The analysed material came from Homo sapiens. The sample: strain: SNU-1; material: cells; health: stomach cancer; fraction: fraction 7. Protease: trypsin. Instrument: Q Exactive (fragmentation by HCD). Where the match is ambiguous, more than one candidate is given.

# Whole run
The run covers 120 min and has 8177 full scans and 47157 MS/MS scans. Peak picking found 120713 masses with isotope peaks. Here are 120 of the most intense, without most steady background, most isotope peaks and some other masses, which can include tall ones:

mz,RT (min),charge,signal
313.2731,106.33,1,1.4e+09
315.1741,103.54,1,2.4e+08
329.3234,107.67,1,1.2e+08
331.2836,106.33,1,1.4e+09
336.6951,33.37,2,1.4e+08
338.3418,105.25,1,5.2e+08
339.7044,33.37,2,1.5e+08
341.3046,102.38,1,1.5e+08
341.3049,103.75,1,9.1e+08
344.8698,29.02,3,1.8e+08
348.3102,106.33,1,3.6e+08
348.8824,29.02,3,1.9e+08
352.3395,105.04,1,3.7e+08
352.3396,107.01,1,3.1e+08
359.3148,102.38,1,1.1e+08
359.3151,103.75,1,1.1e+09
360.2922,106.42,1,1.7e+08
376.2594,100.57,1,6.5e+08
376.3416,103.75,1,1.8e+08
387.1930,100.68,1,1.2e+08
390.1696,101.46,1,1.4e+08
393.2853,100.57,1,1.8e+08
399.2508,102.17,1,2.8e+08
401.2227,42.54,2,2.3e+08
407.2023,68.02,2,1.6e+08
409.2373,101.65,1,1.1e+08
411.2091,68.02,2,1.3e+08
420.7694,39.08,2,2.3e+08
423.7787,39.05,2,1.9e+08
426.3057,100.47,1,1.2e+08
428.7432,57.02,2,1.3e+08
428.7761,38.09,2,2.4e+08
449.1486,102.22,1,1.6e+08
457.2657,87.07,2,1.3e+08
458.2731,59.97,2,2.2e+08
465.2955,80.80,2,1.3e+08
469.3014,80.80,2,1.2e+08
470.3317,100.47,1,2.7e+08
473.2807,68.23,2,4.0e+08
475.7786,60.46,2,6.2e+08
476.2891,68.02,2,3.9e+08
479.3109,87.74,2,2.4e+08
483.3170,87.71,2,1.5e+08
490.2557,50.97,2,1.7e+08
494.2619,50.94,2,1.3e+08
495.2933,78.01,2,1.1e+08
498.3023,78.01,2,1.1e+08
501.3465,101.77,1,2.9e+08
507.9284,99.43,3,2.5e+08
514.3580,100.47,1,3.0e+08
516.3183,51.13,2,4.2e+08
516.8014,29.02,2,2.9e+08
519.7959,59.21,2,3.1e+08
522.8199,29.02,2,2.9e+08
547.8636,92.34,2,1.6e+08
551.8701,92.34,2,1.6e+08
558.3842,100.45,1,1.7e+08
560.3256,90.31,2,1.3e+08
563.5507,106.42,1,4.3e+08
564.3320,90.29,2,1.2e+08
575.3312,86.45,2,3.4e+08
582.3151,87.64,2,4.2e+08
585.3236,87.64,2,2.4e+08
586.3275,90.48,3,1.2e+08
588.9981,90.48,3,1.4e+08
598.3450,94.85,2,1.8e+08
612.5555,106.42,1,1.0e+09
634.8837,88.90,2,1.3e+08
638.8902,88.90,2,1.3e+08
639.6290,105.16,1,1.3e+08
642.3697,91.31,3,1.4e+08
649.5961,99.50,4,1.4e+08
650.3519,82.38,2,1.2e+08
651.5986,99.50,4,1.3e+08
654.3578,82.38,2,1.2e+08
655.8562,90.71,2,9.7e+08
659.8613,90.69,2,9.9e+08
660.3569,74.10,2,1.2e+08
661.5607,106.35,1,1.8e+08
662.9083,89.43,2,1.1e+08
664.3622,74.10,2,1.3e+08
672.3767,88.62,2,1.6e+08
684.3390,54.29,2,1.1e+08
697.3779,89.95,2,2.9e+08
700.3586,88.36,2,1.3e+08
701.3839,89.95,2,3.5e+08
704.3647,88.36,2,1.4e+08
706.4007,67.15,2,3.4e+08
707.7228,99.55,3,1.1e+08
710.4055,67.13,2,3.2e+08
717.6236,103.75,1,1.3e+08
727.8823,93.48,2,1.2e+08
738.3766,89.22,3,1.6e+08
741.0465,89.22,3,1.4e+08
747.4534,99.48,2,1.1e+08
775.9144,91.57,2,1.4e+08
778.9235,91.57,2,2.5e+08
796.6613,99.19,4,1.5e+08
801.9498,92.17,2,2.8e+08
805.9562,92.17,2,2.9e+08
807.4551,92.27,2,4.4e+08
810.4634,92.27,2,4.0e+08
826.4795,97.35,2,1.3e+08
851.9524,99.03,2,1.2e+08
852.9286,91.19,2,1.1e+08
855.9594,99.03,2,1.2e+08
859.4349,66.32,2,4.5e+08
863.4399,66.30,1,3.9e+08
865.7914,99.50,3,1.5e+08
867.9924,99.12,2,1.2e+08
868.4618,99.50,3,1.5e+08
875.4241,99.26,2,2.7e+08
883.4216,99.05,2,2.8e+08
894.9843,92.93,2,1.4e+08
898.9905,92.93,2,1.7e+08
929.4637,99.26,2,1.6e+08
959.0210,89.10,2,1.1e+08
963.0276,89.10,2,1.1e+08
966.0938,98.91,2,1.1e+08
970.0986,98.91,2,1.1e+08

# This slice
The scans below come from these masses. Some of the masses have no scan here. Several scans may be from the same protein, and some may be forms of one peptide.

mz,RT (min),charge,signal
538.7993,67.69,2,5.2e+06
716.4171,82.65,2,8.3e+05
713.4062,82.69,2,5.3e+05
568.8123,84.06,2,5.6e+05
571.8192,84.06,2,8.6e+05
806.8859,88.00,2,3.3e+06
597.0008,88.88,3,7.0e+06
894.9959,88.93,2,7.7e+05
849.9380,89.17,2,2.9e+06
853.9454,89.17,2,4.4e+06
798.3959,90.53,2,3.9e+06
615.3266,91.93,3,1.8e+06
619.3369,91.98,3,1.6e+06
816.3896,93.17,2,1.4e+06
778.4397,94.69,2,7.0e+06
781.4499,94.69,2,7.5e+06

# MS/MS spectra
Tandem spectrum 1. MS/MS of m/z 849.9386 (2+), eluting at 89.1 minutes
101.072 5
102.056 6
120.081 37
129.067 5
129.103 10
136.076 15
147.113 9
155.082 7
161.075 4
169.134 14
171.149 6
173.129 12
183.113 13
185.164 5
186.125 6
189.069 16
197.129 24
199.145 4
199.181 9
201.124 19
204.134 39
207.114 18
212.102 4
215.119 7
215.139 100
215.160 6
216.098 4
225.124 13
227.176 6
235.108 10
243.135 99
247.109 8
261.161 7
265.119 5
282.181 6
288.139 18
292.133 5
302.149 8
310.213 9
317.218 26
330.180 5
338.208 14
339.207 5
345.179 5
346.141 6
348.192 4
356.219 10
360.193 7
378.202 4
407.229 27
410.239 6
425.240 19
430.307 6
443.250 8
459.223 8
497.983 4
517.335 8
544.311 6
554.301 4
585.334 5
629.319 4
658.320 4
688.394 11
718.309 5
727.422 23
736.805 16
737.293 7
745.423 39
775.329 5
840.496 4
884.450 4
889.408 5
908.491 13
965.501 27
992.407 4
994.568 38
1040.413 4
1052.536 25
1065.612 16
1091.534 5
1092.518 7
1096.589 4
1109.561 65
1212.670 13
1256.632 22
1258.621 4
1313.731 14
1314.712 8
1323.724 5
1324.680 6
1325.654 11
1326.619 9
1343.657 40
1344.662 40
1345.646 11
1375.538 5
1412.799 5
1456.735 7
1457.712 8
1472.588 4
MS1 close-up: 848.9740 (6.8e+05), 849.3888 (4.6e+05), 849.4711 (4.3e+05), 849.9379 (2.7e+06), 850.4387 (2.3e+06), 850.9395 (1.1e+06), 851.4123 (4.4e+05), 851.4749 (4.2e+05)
Interpreted peaks: y1 +K 147.113; y2 +G 204.134; y3 +L 317.218; y4 +L 430.307; y5 +S 517.335; y7 +GN 688.394; y8 +G 745.423; y9 +Y 908.491; y10 +G 965.501; y11 +S 1052.536; y12 +G 1109.561; y13 +F 1256.632; y14 +S 1343.657; y15 +I 1456.735; b2 +EI 243.135; b3 +I 356.219; b4 +S 443.250; y1-H2O 129.103; y2-H2O 186.125; y8-H2O 727.422; y12-H2O 1091.534; y12-NH3 1092.518; y14-H2O 1325.654; y14-NH3 1326.619; b2-H2O 225.124; b3-H2O 338.208; b4-H2O 425.240; a1 102.056; a2 215.139; int(IS-CO) 173.129; int(IS-H2O) 183.113; int(II-CO) 199.181; int(IS) 201.124; int(SF-CO) 207.114; int(II) 227.176; int(SF) 235.108; int(ISF-H2O) 330.180; int(ISF) 348.192; immonium F 120.081; immonium Y 136.076; y14 iso1 1344.662
Call: EIISFGSGYGGNSLLGK, probability 99%
Protein: Phosphoenolpyruvate carboxykinase [GTP], mitochondrial (PCK2, Q16822) (or a close relative)

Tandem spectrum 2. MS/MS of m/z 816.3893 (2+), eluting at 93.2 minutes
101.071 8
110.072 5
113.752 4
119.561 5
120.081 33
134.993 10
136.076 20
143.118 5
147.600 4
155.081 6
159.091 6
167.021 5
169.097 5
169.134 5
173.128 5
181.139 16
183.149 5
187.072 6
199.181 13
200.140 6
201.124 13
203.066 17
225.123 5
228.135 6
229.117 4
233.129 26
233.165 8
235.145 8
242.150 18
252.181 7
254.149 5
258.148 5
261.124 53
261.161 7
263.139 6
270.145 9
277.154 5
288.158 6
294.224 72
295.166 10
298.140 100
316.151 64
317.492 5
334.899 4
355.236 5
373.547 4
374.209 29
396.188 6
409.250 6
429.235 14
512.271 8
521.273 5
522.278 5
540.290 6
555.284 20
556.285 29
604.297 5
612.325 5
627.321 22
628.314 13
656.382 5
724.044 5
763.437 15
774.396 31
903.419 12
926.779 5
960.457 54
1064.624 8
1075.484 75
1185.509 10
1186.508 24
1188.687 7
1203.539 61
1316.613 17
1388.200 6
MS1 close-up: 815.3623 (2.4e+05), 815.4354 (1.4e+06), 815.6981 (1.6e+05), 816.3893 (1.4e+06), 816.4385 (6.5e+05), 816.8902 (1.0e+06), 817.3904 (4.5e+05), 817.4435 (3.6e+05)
Interpreted peaks: y1 +R[Label:13C(6)] 181.139; y2 +L 294.224; y3 +D 409.250; y4 +M 540.290; y5 +S 627.321; y6 +F 774.396; y8 +GE 960.457; y9 +D 1075.484; y10 +Q 1203.539; y11 +L 1316.613; b2 +DS 203.066; b3 +L 316.151; b4 +L 429.235; y4-H2O 522.278; y10-NH3 1186.508; b3-H2O 298.140; a3 288.158; int(SL-CO) 173.128; int(GE) 187.072; int(SL) 201.124; int(DL) 229.117; int(LQ) 242.150; int(LLQ) 355.236; immonium Q 101.071; immonium F 120.081
Call: DSLLQDGEFSMDLR[Label:13C(6)], probability 99%
Protein: Profilin-1 (PFN1, P07737)

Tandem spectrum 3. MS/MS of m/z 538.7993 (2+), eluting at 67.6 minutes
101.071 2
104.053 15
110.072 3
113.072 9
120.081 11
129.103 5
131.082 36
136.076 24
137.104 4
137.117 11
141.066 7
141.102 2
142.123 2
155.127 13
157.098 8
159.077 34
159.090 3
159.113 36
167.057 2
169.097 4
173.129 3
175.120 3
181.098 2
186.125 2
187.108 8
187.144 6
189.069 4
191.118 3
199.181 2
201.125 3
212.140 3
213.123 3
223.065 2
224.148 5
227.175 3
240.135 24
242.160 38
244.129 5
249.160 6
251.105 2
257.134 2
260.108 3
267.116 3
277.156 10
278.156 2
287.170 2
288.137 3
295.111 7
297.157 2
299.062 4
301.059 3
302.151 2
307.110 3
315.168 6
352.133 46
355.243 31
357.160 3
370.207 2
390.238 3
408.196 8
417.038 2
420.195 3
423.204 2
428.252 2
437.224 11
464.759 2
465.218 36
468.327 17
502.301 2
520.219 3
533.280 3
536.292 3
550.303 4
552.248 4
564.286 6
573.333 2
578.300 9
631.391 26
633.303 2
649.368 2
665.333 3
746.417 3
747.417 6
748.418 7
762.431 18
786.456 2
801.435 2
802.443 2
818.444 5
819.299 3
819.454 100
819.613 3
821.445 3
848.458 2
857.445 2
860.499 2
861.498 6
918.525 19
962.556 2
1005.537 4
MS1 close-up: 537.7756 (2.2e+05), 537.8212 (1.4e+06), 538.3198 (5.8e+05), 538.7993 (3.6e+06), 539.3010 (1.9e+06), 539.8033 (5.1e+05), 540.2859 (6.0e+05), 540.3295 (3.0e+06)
Interpreted peaks: y1 +K[Label:13C(6)15N(2)] 155.127; y2 +S 242.160; y3 +I 355.243; y4 +L 468.327; y5 +Y 631.391; y6 +M 762.431; y7 +G 819.454; y8 +V 918.525; b2 +AS 159.077; b4 +VG 315.168; y1-H2O 137.117; y2-H2O 224.148; y7-H2O 801.435; b2-H2O 141.066; b3-H2O 240.135; b4-H2O 297.157; a2 131.082; a4 287.170; int(VG-CO) 129.103; int(VG) 157.098; int(SV-CO) 159.113; int(SV-H2O) 169.097; int(IS-CO) 173.129; int(SV) 187.108; int(GM) 189.069; int(LI-CO) 199.181; int(IS) 201.125; int(LI) 227.175; int(SVG) 244.129; int(YL-CO) 249.160; int(MY-CO) 267.116; int(YL) 277.156; int(VGM) 288.137; int(MY) 295.111; int(GMY) 352.133; int(YLI) 390.238; int(MYL) 408.196; int(GMYL) 465.218; immonium M 104.053; immonium Y 136.076
Call: ASVGMYLISK[Label:13C(6)15N(2)], probability 99%
Protein: Asparagine synthetase [glutamine-hydrolyzing] (ASNS, P08243)

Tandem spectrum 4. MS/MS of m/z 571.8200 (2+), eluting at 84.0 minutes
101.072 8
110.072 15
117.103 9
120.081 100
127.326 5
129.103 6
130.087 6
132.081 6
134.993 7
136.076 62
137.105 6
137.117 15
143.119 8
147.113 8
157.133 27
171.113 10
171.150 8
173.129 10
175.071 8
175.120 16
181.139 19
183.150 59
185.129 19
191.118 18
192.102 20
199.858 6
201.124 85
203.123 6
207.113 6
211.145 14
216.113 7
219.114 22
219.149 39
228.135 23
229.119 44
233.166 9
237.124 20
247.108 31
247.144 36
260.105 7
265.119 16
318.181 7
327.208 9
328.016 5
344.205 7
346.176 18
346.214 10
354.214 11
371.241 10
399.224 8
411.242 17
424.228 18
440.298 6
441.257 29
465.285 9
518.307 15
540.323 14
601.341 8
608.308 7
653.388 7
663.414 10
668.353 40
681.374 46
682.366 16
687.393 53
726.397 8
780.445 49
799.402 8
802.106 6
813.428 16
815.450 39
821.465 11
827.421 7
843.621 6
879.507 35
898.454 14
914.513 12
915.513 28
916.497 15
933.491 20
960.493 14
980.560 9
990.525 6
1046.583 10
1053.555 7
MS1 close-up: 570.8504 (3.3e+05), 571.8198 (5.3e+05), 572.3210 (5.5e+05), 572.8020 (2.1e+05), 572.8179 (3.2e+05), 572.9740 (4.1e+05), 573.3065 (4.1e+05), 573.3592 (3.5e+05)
Interpreted peaks: y1 +R[Label:13C(6)] 181.139; y2 +Y 344.205; y3 +P 441.257; y4 +V 540.323; y5 +F 687.393; y6 +Q 815.450; y7 +V 914.513; b2 +DI 229.119; y3-NH3 424.228; a2 201.124; immonium Q 101.072; immonium F 120.081; immonium Y 136.076
Call: DIVQFVPYR[Label:13C(6)], probability 99%
Protein: Copine-1 (CPNE1, Q99829)

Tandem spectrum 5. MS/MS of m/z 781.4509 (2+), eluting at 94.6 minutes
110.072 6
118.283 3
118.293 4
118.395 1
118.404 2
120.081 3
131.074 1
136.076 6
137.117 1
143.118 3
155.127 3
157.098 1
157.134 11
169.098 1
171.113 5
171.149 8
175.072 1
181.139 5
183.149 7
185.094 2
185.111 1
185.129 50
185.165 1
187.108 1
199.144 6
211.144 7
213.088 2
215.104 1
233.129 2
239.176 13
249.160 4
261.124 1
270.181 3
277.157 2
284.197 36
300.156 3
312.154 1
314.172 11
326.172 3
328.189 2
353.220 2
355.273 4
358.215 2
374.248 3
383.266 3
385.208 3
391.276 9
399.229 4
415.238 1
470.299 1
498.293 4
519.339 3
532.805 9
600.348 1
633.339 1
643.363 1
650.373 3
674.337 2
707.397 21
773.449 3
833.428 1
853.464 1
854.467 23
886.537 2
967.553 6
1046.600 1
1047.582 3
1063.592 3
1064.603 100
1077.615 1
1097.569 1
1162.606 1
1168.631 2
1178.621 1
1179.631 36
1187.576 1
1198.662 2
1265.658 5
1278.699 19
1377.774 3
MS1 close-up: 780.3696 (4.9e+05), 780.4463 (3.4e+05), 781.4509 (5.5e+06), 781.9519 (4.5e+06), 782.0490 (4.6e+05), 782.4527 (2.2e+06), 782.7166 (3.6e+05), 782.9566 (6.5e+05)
Interpreted peaks: y1 +R[Label:13C(6)] 181.139; y3 +PI 391.276; y4 +Q 519.339; y5 +M 650.373; y6 +G 707.397; y7 +F 854.467; y8 +L 967.553; y9 +P 1064.603; y9²⁺ 532.805; y10 +D 1179.631; y11 +V 1278.699; y12 +V 1377.774; b2 +LA 185.129; b3 +V 284.197; b4 +V 383.266; b5 +D 498.293; y3-NH3 374.248; y9-NH3 1047.582; y10-NH3 1162.606; a2 157.134; a4 355.273; a5 470.299; int(AV-CO) 143.118; int(AV) 171.113; int(VV-CO) 171.149; int(PL-CO) 183.149; int(DP-CO) 185.094; int(VD-CO) 187.108; int(VV) 199.144; int(PL) 211.144; int(DP) 213.088; int(VD) 215.104; int(AVV) 270.181; int(VDP) 312.154; int(VVD) 314.172; int(DPL) 326.172; int(PLF) 358.215; int(AVVD) 385.208; int(PLFGMQ) 674.337; immonium F 120.081
Call: LAVVDPLFGMQPIR[Label:13C(6)], probability 99%
Protein: Asparagine synthetase [glutamine-hydrolyzing] (ASNS, P08243)

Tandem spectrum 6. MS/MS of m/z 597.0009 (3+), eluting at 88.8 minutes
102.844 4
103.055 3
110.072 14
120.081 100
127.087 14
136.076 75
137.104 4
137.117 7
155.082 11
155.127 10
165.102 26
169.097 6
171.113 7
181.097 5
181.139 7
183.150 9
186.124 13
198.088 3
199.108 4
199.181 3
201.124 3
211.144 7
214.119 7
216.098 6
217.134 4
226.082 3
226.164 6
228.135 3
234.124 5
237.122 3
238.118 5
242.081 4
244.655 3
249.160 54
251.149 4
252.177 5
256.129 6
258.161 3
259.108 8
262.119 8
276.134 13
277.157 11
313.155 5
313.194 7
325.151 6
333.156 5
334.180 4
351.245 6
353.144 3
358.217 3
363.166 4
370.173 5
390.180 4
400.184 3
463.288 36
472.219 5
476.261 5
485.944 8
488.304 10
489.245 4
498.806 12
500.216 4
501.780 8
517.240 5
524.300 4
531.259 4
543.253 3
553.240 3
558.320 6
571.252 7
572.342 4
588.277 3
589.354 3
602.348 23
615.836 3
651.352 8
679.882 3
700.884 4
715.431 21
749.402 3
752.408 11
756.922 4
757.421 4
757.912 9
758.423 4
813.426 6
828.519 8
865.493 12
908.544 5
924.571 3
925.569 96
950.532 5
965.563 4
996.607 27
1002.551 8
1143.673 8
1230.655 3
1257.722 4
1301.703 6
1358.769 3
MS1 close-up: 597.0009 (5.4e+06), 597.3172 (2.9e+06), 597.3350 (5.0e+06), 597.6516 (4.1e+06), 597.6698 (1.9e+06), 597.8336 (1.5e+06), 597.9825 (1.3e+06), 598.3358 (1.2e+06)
Interpreted peaks: y1 +R[Label:13C(6)] 181.139; y2 +A 252.177; y3 +V 351.245; y4 +H 488.304; y4²⁺ 244.655; y5 +N 602.348; y6 +I 715.431; y6²⁺ 358.217; y7 +I 828.519; y8 +P 925.569; y8²⁺ 463.288; y9 +A 996.607; y9²⁺ 498.806; y10 +F 1143.673; y10²⁺ 572.342; y11 +N 1257.722; y12 +T 1358.769; y12²⁺ 679.882; y13³⁺ +P 485.944; y14²⁺ +G 756.922; b2 +LY 277.157; b3 +G 334.180; b12 1301.703; y8-NH3 908.544; a2 249.160; int(GP-CO) 127.087; int(GP) 155.082; int(AP) 169.097; int(VA) 171.113; int(PT-H2O) 181.097; int(PI-CO) 183.150; int(TN-H2O) 198.088; int(PT) 199.108; int(PI) 211.144; int(TN) 216.098; int(IN) 228.135; int(NF-CO) 234.124; int(GPT-H2O) 238.118; int(GPT) 256.129; int(NF) 262.119; int(NFA) 333.156; int(TNF) 363.166; int(GPTN) 370.173; int(PTNFA) 531.259; immonium H 110.072; immonium F 120.081; immonium Y 136.076; y14²⁺ iso1 757.421
Call: LYGPTNFAPIINHVAR[Label:13C(6)], probability 99%
Protein: Copine-1 (CPNE1, Q99829)

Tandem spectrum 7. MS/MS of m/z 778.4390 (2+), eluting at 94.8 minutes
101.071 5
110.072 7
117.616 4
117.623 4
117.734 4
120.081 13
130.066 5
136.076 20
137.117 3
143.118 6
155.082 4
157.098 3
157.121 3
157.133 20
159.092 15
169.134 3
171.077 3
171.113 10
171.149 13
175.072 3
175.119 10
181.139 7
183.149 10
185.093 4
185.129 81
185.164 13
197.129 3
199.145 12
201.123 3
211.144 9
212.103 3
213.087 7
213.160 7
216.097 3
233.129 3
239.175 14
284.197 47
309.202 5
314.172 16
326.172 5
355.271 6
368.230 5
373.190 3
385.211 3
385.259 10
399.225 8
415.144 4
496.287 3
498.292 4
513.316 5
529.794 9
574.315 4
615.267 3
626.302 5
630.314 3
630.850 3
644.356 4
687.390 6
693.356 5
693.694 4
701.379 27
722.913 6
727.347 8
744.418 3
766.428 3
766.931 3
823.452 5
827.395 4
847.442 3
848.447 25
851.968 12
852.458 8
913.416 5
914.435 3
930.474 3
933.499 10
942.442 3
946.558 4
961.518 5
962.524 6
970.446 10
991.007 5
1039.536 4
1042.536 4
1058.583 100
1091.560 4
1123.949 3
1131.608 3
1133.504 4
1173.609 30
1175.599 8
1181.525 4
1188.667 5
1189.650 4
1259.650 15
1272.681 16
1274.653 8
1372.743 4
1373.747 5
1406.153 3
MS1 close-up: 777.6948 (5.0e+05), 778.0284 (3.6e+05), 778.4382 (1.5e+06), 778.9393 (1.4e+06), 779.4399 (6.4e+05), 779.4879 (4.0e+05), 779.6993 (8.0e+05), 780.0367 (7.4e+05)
Compared with scan 5, this peptide measures about 6.02 Da lighter. Shared peaks include that scan's b2, b3 and b5. Shifted by that mass: scan 5's y1 to 175.119, y3 to 385.259, y4 to 513.316, y5 to 644.356, y6 to 701.379.
Interpreted peaks: y1 +R 175.119; y3 +PI 385.259; y4 +Q 513.316; y5 +M 644.356; y6 +G 701.379; y7 +F 848.447; y9 +PL 1058.583; y9²⁺ 529.794; y10 +D 1173.609; y11 +V 1272.681; b2 +LA 185.129; b3 +V 284.197; b5 +VD 498.292; y3-NH3 368.230; y4-NH3 496.287; a2 157.133; int(AV-CO) 143.118; int(AV) 171.113; int(VV-CO) 171.149; int(PL-CO) 183.149; int(DP-CO) 185.093; int(VV) 199.145; int(PL) 211.144; int(DP) 213.087; int(VVD) 314.172; int(DPL) 326.172; int(AVVD) 385.211; immonium Q 101.071; immonium F 120.081
Call: LAVVDPLFGMQPIR, probability 99%
Protein: Asparagine synthetase [glutamine-hydrolyzing] (ASNS, P08243)

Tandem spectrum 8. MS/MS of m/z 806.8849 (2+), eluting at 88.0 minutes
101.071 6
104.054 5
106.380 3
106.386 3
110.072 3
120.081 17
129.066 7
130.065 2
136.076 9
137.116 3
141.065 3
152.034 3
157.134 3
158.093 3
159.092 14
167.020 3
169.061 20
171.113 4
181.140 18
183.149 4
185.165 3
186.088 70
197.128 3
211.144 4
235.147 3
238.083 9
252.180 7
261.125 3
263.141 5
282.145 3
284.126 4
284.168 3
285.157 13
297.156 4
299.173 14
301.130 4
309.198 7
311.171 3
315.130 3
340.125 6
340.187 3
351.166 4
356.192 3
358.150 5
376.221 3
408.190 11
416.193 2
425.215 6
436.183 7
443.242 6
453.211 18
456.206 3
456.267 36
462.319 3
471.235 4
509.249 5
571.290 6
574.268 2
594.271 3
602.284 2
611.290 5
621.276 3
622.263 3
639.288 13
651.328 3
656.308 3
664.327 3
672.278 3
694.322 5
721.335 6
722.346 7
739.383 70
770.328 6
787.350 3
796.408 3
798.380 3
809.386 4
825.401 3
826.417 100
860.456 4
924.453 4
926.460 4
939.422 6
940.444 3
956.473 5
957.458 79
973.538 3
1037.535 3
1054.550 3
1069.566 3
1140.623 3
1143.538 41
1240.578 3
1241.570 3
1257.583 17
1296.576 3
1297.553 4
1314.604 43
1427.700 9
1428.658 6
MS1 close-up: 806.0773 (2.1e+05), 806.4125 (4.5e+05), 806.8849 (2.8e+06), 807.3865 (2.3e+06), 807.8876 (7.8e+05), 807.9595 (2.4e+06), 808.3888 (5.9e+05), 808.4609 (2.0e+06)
Interpreted peaks: y1 +R[Label:13C(6)] 181.140; y2 +Q 309.198; y3 +F 456.267; y4 +D 571.290; y6 +PA 739.383; y7 +S 826.417; y8 +M 957.458; y9 +W 1143.538; y10 +N 1257.583; y11 +G 1314.604; y12 +L 1427.700; b2 +GQ 186.088; b3 +L 299.173; b4 +G 356.192; b7 +NWM 787.350; y7-NH3 809.386; b2-NH3 169.061; b3-NH3 282.145; b5-NH3 453.211; b6-NH3 639.288; b7-NH3 770.328; a2 158.093; prec-NH3²⁺ 798.380; int(LG) 171.113; int(PAD) 284.126; int(LGN) 285.157; int(NW) 301.130; int(GNW) 358.150; int(LGNW) 471.235; immonium Q 101.071; immonium M 104.054; immonium F 120.081; immonium W 159.092
Call: GQLGNWMSPADFQR[Label:13C(6)], probability 99%
Protein: Phosphoenolpyruvate carboxykinase [GTP], mitochondrial (PCK2, Q16822)

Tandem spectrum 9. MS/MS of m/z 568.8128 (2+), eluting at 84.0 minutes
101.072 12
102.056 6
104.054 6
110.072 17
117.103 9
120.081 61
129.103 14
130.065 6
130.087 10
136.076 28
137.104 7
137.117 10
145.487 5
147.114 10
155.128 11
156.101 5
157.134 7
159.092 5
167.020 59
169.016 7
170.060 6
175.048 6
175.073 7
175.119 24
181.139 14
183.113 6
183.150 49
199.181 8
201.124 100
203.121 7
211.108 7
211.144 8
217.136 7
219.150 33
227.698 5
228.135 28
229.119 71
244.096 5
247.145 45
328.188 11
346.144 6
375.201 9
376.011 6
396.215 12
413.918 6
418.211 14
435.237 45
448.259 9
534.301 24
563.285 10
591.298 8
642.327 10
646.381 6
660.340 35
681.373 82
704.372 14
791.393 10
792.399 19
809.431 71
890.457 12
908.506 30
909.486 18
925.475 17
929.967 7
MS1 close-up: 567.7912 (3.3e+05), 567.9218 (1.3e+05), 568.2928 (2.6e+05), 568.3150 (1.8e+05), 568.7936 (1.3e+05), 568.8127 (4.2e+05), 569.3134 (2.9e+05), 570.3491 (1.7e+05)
Against scan 4, this peptide measures about 6.01 Da lighter. The peaks in common include that scan's b2. Moved by the same mass: scan 4's y1 to 175.119, y3 to 435.237, y4 to 534.301, y5 to 681.373, y6 to 809.431.
Interpreted peaks: y1 +R 175.119; y3 +PY 435.237; y4 +V 534.301; y5 +F 681.373; y6 +Q 809.431; y7 +V 908.506; b2 +DI 229.119; b3 +V 328.188; y3-NH3 418.211; y6-NH3 792.399; b2-H2O 211.108; a2 201.124; int(FV-CO) 219.150; int(VQ) 228.135; int(FV) 247.145; int(VQF) 375.201; immonium Q 101.072; immonium F 120.081; immonium Y 136.076
Call: DIVQFVPYR, probability 90%
Protein: Copine-1 (CPNE1, Q99829)

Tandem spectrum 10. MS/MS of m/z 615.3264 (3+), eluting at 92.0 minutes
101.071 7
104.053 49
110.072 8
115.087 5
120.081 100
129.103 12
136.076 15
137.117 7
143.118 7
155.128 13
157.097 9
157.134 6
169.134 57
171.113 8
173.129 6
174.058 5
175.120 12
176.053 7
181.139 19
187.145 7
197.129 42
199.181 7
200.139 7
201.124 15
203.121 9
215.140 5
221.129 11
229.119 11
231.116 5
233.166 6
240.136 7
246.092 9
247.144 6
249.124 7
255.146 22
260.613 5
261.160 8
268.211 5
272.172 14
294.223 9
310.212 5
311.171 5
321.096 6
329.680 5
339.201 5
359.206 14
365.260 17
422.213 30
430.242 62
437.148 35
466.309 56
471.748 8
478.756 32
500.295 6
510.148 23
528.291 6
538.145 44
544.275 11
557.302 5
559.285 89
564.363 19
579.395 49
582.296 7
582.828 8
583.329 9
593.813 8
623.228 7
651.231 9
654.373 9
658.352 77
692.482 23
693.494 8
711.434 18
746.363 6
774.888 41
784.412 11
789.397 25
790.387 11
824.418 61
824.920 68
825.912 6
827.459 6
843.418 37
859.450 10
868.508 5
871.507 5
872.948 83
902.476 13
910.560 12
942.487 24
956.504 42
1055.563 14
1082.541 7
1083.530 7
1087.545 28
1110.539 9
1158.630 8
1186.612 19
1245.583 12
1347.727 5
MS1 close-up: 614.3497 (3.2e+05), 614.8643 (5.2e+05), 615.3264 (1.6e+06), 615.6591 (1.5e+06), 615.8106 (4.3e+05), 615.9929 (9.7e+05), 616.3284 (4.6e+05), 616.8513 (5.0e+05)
Interpreted peaks: y1 +R 175.120; y2 +P 272.172; y3 +S 359.206; y4 +A 430.242; y5 +E 559.285; y6 +V 658.352; y6²⁺ 329.680; y7 +M 789.397; y8 +L 902.476; y13²⁺ 774.888; y14²⁺ +V 824.418; y15²⁺ +P 872.948; b2 +VP 197.129; b7 827.459; b8 +D 942.487; b8²⁺ 471.748; b9 +L 1055.563; b9²⁺ 528.291; b10 +M 1186.612; b10²⁺ 593.813; y2-NH3 255.146; a2 169.134; int(DL-CO) 201.124; int(MV-CO) 203.121; int(DL) 229.119; int(MV) 231.116; int(VF) 247.144; int(PVFR) 500.295; immonium M 104.053; immonium F 120.081; y14²⁺ iso1 824.920
Call: VPVFRPMDLMVEASPR, probability 99%
Protein: Serine/threonine-protein phosphatase 2A 55 kDa regulatory subunit B alpha isoform (PPP2R2A, P63151)

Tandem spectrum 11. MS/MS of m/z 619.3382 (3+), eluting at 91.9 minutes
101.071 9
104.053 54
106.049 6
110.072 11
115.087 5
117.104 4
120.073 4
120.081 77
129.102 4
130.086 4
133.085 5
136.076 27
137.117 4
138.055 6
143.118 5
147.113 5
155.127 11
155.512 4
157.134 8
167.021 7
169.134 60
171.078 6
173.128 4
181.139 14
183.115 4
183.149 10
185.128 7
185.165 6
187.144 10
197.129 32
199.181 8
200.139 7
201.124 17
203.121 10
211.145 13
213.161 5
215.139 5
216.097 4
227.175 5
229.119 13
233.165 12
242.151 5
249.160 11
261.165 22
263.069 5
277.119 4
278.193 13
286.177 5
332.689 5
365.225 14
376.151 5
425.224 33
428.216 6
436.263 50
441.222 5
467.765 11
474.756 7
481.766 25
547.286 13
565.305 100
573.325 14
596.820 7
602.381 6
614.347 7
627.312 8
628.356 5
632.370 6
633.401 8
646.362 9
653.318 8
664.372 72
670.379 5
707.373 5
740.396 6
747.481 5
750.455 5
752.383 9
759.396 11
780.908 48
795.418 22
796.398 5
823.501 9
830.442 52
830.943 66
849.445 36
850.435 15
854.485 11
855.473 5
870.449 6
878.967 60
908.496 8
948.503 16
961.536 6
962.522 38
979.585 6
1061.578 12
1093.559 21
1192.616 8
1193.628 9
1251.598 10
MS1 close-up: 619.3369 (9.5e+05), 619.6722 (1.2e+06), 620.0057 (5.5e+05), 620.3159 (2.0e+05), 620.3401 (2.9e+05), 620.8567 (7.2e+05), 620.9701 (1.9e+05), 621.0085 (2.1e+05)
Relative to scan 10, this peptide measures about 12.04 Da heavier. Recurring here: scan 10's b2. Shifted by that mass, divided by the ion's charge: scan 10's y13²⁺ to 780.908, y14²⁺ to 830.442, y15²⁺ to 878.967.
Interpreted peaks: y1 +R[Label:13C(6)] 181.139; y2 +P 278.193; y3 +S 365.225; y3²⁺ 183.115; y4 +A 436.263; y5 +E 565.305; y6 +V 664.372; y6²⁺ 332.689; y7 +M 795.418; y8 +L 908.496; y11 +PMD 1251.598; y12²⁺ +R[Label:13C(6)] 707.373; y13²⁺ +F 780.908; y14²⁺ +V 830.442; y15²⁺ +P 878.967; b2 +VP 197.129; b8 948.503; b8²⁺ 474.756; b9 +L 1061.578; b10 +M 1192.616; b10²⁺ 596.820; b11²⁺ +V 646.362; y2-NH3 261.165; y5-H2O 547.286; y15-NH3²⁺ 870.449; a2 169.134; int(DL-CO) 201.124; int(DL) 229.119; immonium M 104.053; immonium F 120.081; y14²⁺ iso1 830.943; b10 iso1 1193.628
Call: VPVFR[Label:13C(6)]PMDLMVEASPR[Label:13C(6)], probability 99%
Protein: Serine/threonine-protein phosphatase 2A 55 kDa regulatory subunit B alpha isoform (PPP2R2A, P63151)

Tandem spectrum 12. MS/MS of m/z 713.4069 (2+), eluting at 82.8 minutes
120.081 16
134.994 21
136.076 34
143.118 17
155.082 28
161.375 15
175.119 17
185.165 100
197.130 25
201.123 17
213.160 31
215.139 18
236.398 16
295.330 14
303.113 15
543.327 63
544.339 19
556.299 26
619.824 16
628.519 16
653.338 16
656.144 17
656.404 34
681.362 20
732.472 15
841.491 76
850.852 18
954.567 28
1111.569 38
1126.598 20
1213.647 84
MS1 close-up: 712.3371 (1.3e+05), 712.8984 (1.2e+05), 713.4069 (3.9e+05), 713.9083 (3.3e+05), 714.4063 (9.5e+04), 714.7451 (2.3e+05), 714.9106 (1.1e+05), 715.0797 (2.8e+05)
Interpreted peaks: y1 +R 175.119; y5 543.327; y6 +L 656.404; y8 +GQ 841.491; y9 +L 954.567; y12 +SGD 1213.647; b2 +VL 213.160; a2 185.165; int(LS) 201.123
Call: VLSGDLGQLPTGIR, probability 90%
Protein: Phosphoenolpyruvate carboxykinase [GTP], mitochondrial (PCK2, Q16822)

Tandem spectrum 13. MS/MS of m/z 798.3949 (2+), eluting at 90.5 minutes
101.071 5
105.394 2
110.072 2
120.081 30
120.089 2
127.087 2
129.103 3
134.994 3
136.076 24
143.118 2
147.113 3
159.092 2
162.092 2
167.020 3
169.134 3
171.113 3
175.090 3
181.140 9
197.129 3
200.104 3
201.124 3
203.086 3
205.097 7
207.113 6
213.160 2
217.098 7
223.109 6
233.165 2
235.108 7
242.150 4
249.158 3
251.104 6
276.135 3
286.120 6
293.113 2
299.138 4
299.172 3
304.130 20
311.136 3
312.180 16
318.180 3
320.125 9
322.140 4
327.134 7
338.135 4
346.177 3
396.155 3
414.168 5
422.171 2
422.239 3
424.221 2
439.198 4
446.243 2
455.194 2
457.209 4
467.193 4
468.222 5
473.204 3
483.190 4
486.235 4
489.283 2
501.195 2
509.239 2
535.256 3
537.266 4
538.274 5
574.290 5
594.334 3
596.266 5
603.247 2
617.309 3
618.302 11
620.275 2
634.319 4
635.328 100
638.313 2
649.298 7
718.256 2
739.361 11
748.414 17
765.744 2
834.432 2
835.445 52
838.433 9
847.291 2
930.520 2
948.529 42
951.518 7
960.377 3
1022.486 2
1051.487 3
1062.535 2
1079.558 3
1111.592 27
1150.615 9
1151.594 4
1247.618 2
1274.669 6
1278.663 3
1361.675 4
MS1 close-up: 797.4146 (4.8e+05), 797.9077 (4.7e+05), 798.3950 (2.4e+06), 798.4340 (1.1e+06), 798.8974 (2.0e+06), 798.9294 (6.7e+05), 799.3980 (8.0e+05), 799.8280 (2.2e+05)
Interpreted peaks: y1 +R[Label:13C(6)] 181.140; y2 +M 312.180; y4 +PE 538.274; y5 +P 635.328; y6 +L 748.414; y7 +S 835.445; y8 +L 948.529; y9 +Y 1111.592; b2 +FS 235.108; b3 +S 322.140; y5-NH3 618.302; y8-H2O 930.520; b2-H2O 217.098; b3-H2O 304.130; b4-H2O 467.193; a2 207.113; int(LS) 201.124; int(SY-CO) 223.109; int(SY) 251.104; int(YY-CO) 299.138; int(SSY-H2O) 320.125; int(YY) 327.134; int(SSY) 338.135; int(SYY-H2O) 396.155; int(SYY) 414.168; int(PPEM) 455.194; immonium F 120.081; immonium Y 136.076
Call: FSSYYLSLPPEMR[Label:13C(6)], probability 99%
Protein: Asparagine synthetase [glutamine-hydrolyzing] (ASNS, P08243)

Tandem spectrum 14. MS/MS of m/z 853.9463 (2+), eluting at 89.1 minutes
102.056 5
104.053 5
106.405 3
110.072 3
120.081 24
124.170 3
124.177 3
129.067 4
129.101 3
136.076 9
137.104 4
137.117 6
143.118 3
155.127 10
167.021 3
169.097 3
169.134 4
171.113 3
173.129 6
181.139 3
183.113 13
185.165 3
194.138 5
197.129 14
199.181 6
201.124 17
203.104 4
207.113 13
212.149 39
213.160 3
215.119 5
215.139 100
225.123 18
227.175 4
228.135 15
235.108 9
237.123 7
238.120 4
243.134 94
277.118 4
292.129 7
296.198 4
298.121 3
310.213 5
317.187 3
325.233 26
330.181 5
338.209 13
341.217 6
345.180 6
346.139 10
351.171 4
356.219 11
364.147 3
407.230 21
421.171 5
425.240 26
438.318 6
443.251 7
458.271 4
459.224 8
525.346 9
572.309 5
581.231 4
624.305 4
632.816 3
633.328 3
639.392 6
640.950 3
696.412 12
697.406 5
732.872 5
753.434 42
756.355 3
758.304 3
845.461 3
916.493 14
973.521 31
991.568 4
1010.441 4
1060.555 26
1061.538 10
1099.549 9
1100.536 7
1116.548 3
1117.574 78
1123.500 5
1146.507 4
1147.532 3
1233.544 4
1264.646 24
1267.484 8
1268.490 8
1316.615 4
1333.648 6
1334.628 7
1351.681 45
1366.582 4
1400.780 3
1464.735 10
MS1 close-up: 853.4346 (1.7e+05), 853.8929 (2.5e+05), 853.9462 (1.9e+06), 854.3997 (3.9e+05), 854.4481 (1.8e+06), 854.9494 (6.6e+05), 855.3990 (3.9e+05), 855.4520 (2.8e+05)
Compared with scan 1, this peptide measures about 8.02 Da heavier. Shared peaks include that scan's b2, b3 and b4. Moved by the same mass: that scan's y1 to 155.127, y2 to 212.149, y3 to 325.233, y4 to 438.318, y5 to 525.346.
Interpreted peaks: y1 +K[Label:13C(6)15N(2)] 155.127; y2 +G 212.149; y3 +L 325.233; y4 +L 438.318; y5 +S 525.346; y6 +N 639.392; y7 +G 696.412; y8 +G 753.434; y9 +Y 916.493; y10 +G 973.521; y11 +S 1060.555; y12 +G 1117.574; y13 +F 1264.646; y14 +S 1351.681; b2 +EI 243.134; b3 +I 356.219; b4 +S 443.251; y1-H2O 137.117; y2-H2O 194.138; y12-NH3 1100.536; y13-NH3²⁺ 624.305; b2-H2O 225.123; b3-H2O 338.209; b4-H2O 425.240; b5-H2O 572.309; a1 102.056; a2 215.139; int(LG-CO) 143.118; int(LG) 171.113; int(IS-CO) 173.129; int(IS-H2O) 183.113; int(II-CO) 199.181; int(IS) 201.124; int(SF-CO) 207.113; int(II) 227.175; int(SF) 235.108; int(SFG) 292.129; immonium F 120.081; immonium Y 136.076
Call: EIISFGSGYGGNSLLGK[Label:13C(6)15N(2)], probability 99%
Protein: Phosphoenolpyruvate carboxykinase [GTP], mitochondrial (PCK2, Q16822) (or a close relative)

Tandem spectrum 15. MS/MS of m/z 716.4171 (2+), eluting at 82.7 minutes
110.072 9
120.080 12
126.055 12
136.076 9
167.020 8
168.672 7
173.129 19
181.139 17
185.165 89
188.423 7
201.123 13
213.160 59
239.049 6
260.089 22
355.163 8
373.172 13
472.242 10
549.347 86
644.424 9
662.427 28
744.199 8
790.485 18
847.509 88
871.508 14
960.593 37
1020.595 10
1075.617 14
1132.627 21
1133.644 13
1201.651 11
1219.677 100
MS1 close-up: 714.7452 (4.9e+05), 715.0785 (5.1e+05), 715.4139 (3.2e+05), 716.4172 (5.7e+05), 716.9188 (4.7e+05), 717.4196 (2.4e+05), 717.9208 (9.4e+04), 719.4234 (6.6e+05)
Relative to scan 12, the neutral mass is about 6.02 Da heavier. Recurring here: that scan's b2. Shifted by that mass: that scan's y1 to 181.139, y5 to 549.347, y6 to 662.427, y8 to 847.509, y9 to 960.593.
Interpreted peaks: y1 +R[Label:13C(6)] 181.139; y5 549.347; y6 +L 662.427; y7 +Q 790.485; y8 +G 847.509; y9 +L 960.593; y10 +D 1075.617; y11 +G 1132.627; y12 +S 1219.677; b2 +VL 213.160; b5 +SGD 472.242; y6-H2O 644.424; y12-H2O 1201.651; a2 185.165; int(LS-CO) 173.129; int(LS) 201.123; int(SGD) 260.089; int(LSGD) 373.172
Call: VLSGDLGQLPTGIR[Label:13C(6)], probability 99%
Protein: Phosphoenolpyruvate carboxykinase [GTP], mitochondrial (PCK2, Q16822)

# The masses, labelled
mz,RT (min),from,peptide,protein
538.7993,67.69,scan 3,ASVGMYLISK[Label:13C(6)15N(2)],ASNS
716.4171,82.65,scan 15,VLSGDLGQLPTGIR[Label:13C(6)],PCK2
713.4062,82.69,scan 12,VLSGDLGQLPTGIR,PCK2
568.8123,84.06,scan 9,DIVQFVPYR,CPNE1
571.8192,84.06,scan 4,DIVQFVPYR[Label:13C(6)],CPNE1
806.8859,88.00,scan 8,GQLGNWMSPADFQR[Label:13C(6)],PCK2
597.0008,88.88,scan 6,LYGPTNFAPIINHVAR[Label:13C(6)],CPNE1
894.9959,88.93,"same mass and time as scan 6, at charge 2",LYGPTNFAPIINHVAR[Label:13C(6)],CPNE1
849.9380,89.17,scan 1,EIISFGSGYGGNSLLGK,PCK2 (or a close relative)
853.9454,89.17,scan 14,EIISFGSGYGGNSLLGK[Label:13C(6)15N(2)],PCK2 (or a close relative)
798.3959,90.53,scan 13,FSSYYLSLPPEMR[Label:13C(6)],ASNS
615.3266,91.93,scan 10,VPVFRPMDLMVEASPR,PPP2R2A
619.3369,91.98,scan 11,VPVFR[Label:13C(6)]PMDLMVEASPR[Label:13C(6)],PPP2R2A
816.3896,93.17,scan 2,DSLLQDGEFSMDLR[Label:13C(6)],PFN1
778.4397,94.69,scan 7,LAVVDPLFGMQPIR,ASNS
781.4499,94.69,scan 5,LAVVDPLFGMQPIR[Label:13C(6)],ASNS

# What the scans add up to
- Scans 1, 8, 12, 14 and 15: 3 peptides of Phosphoenolpyruvate carboxykinase [GTP], mitochondrial (PCK2, Q16822). These scans cover residues 32-45, 129-142 and 245-261 of its 640 residues. 1 of the peptides could also come from a close relative.
- Scans 3, 5, 7 and 13: 3 peptides of Asparagine synthetase [glutamine-hydrolyzing] (ASNS, P08243). These scans cover residues 50-63, 341-350 and 425-437 of its 561 residues.
- Scans 4, 6 and 9: 2 peptides of Copine-1 (CPNE1, Q99829). These scans cover residues 385-400 and 479-487 of its 537 residues.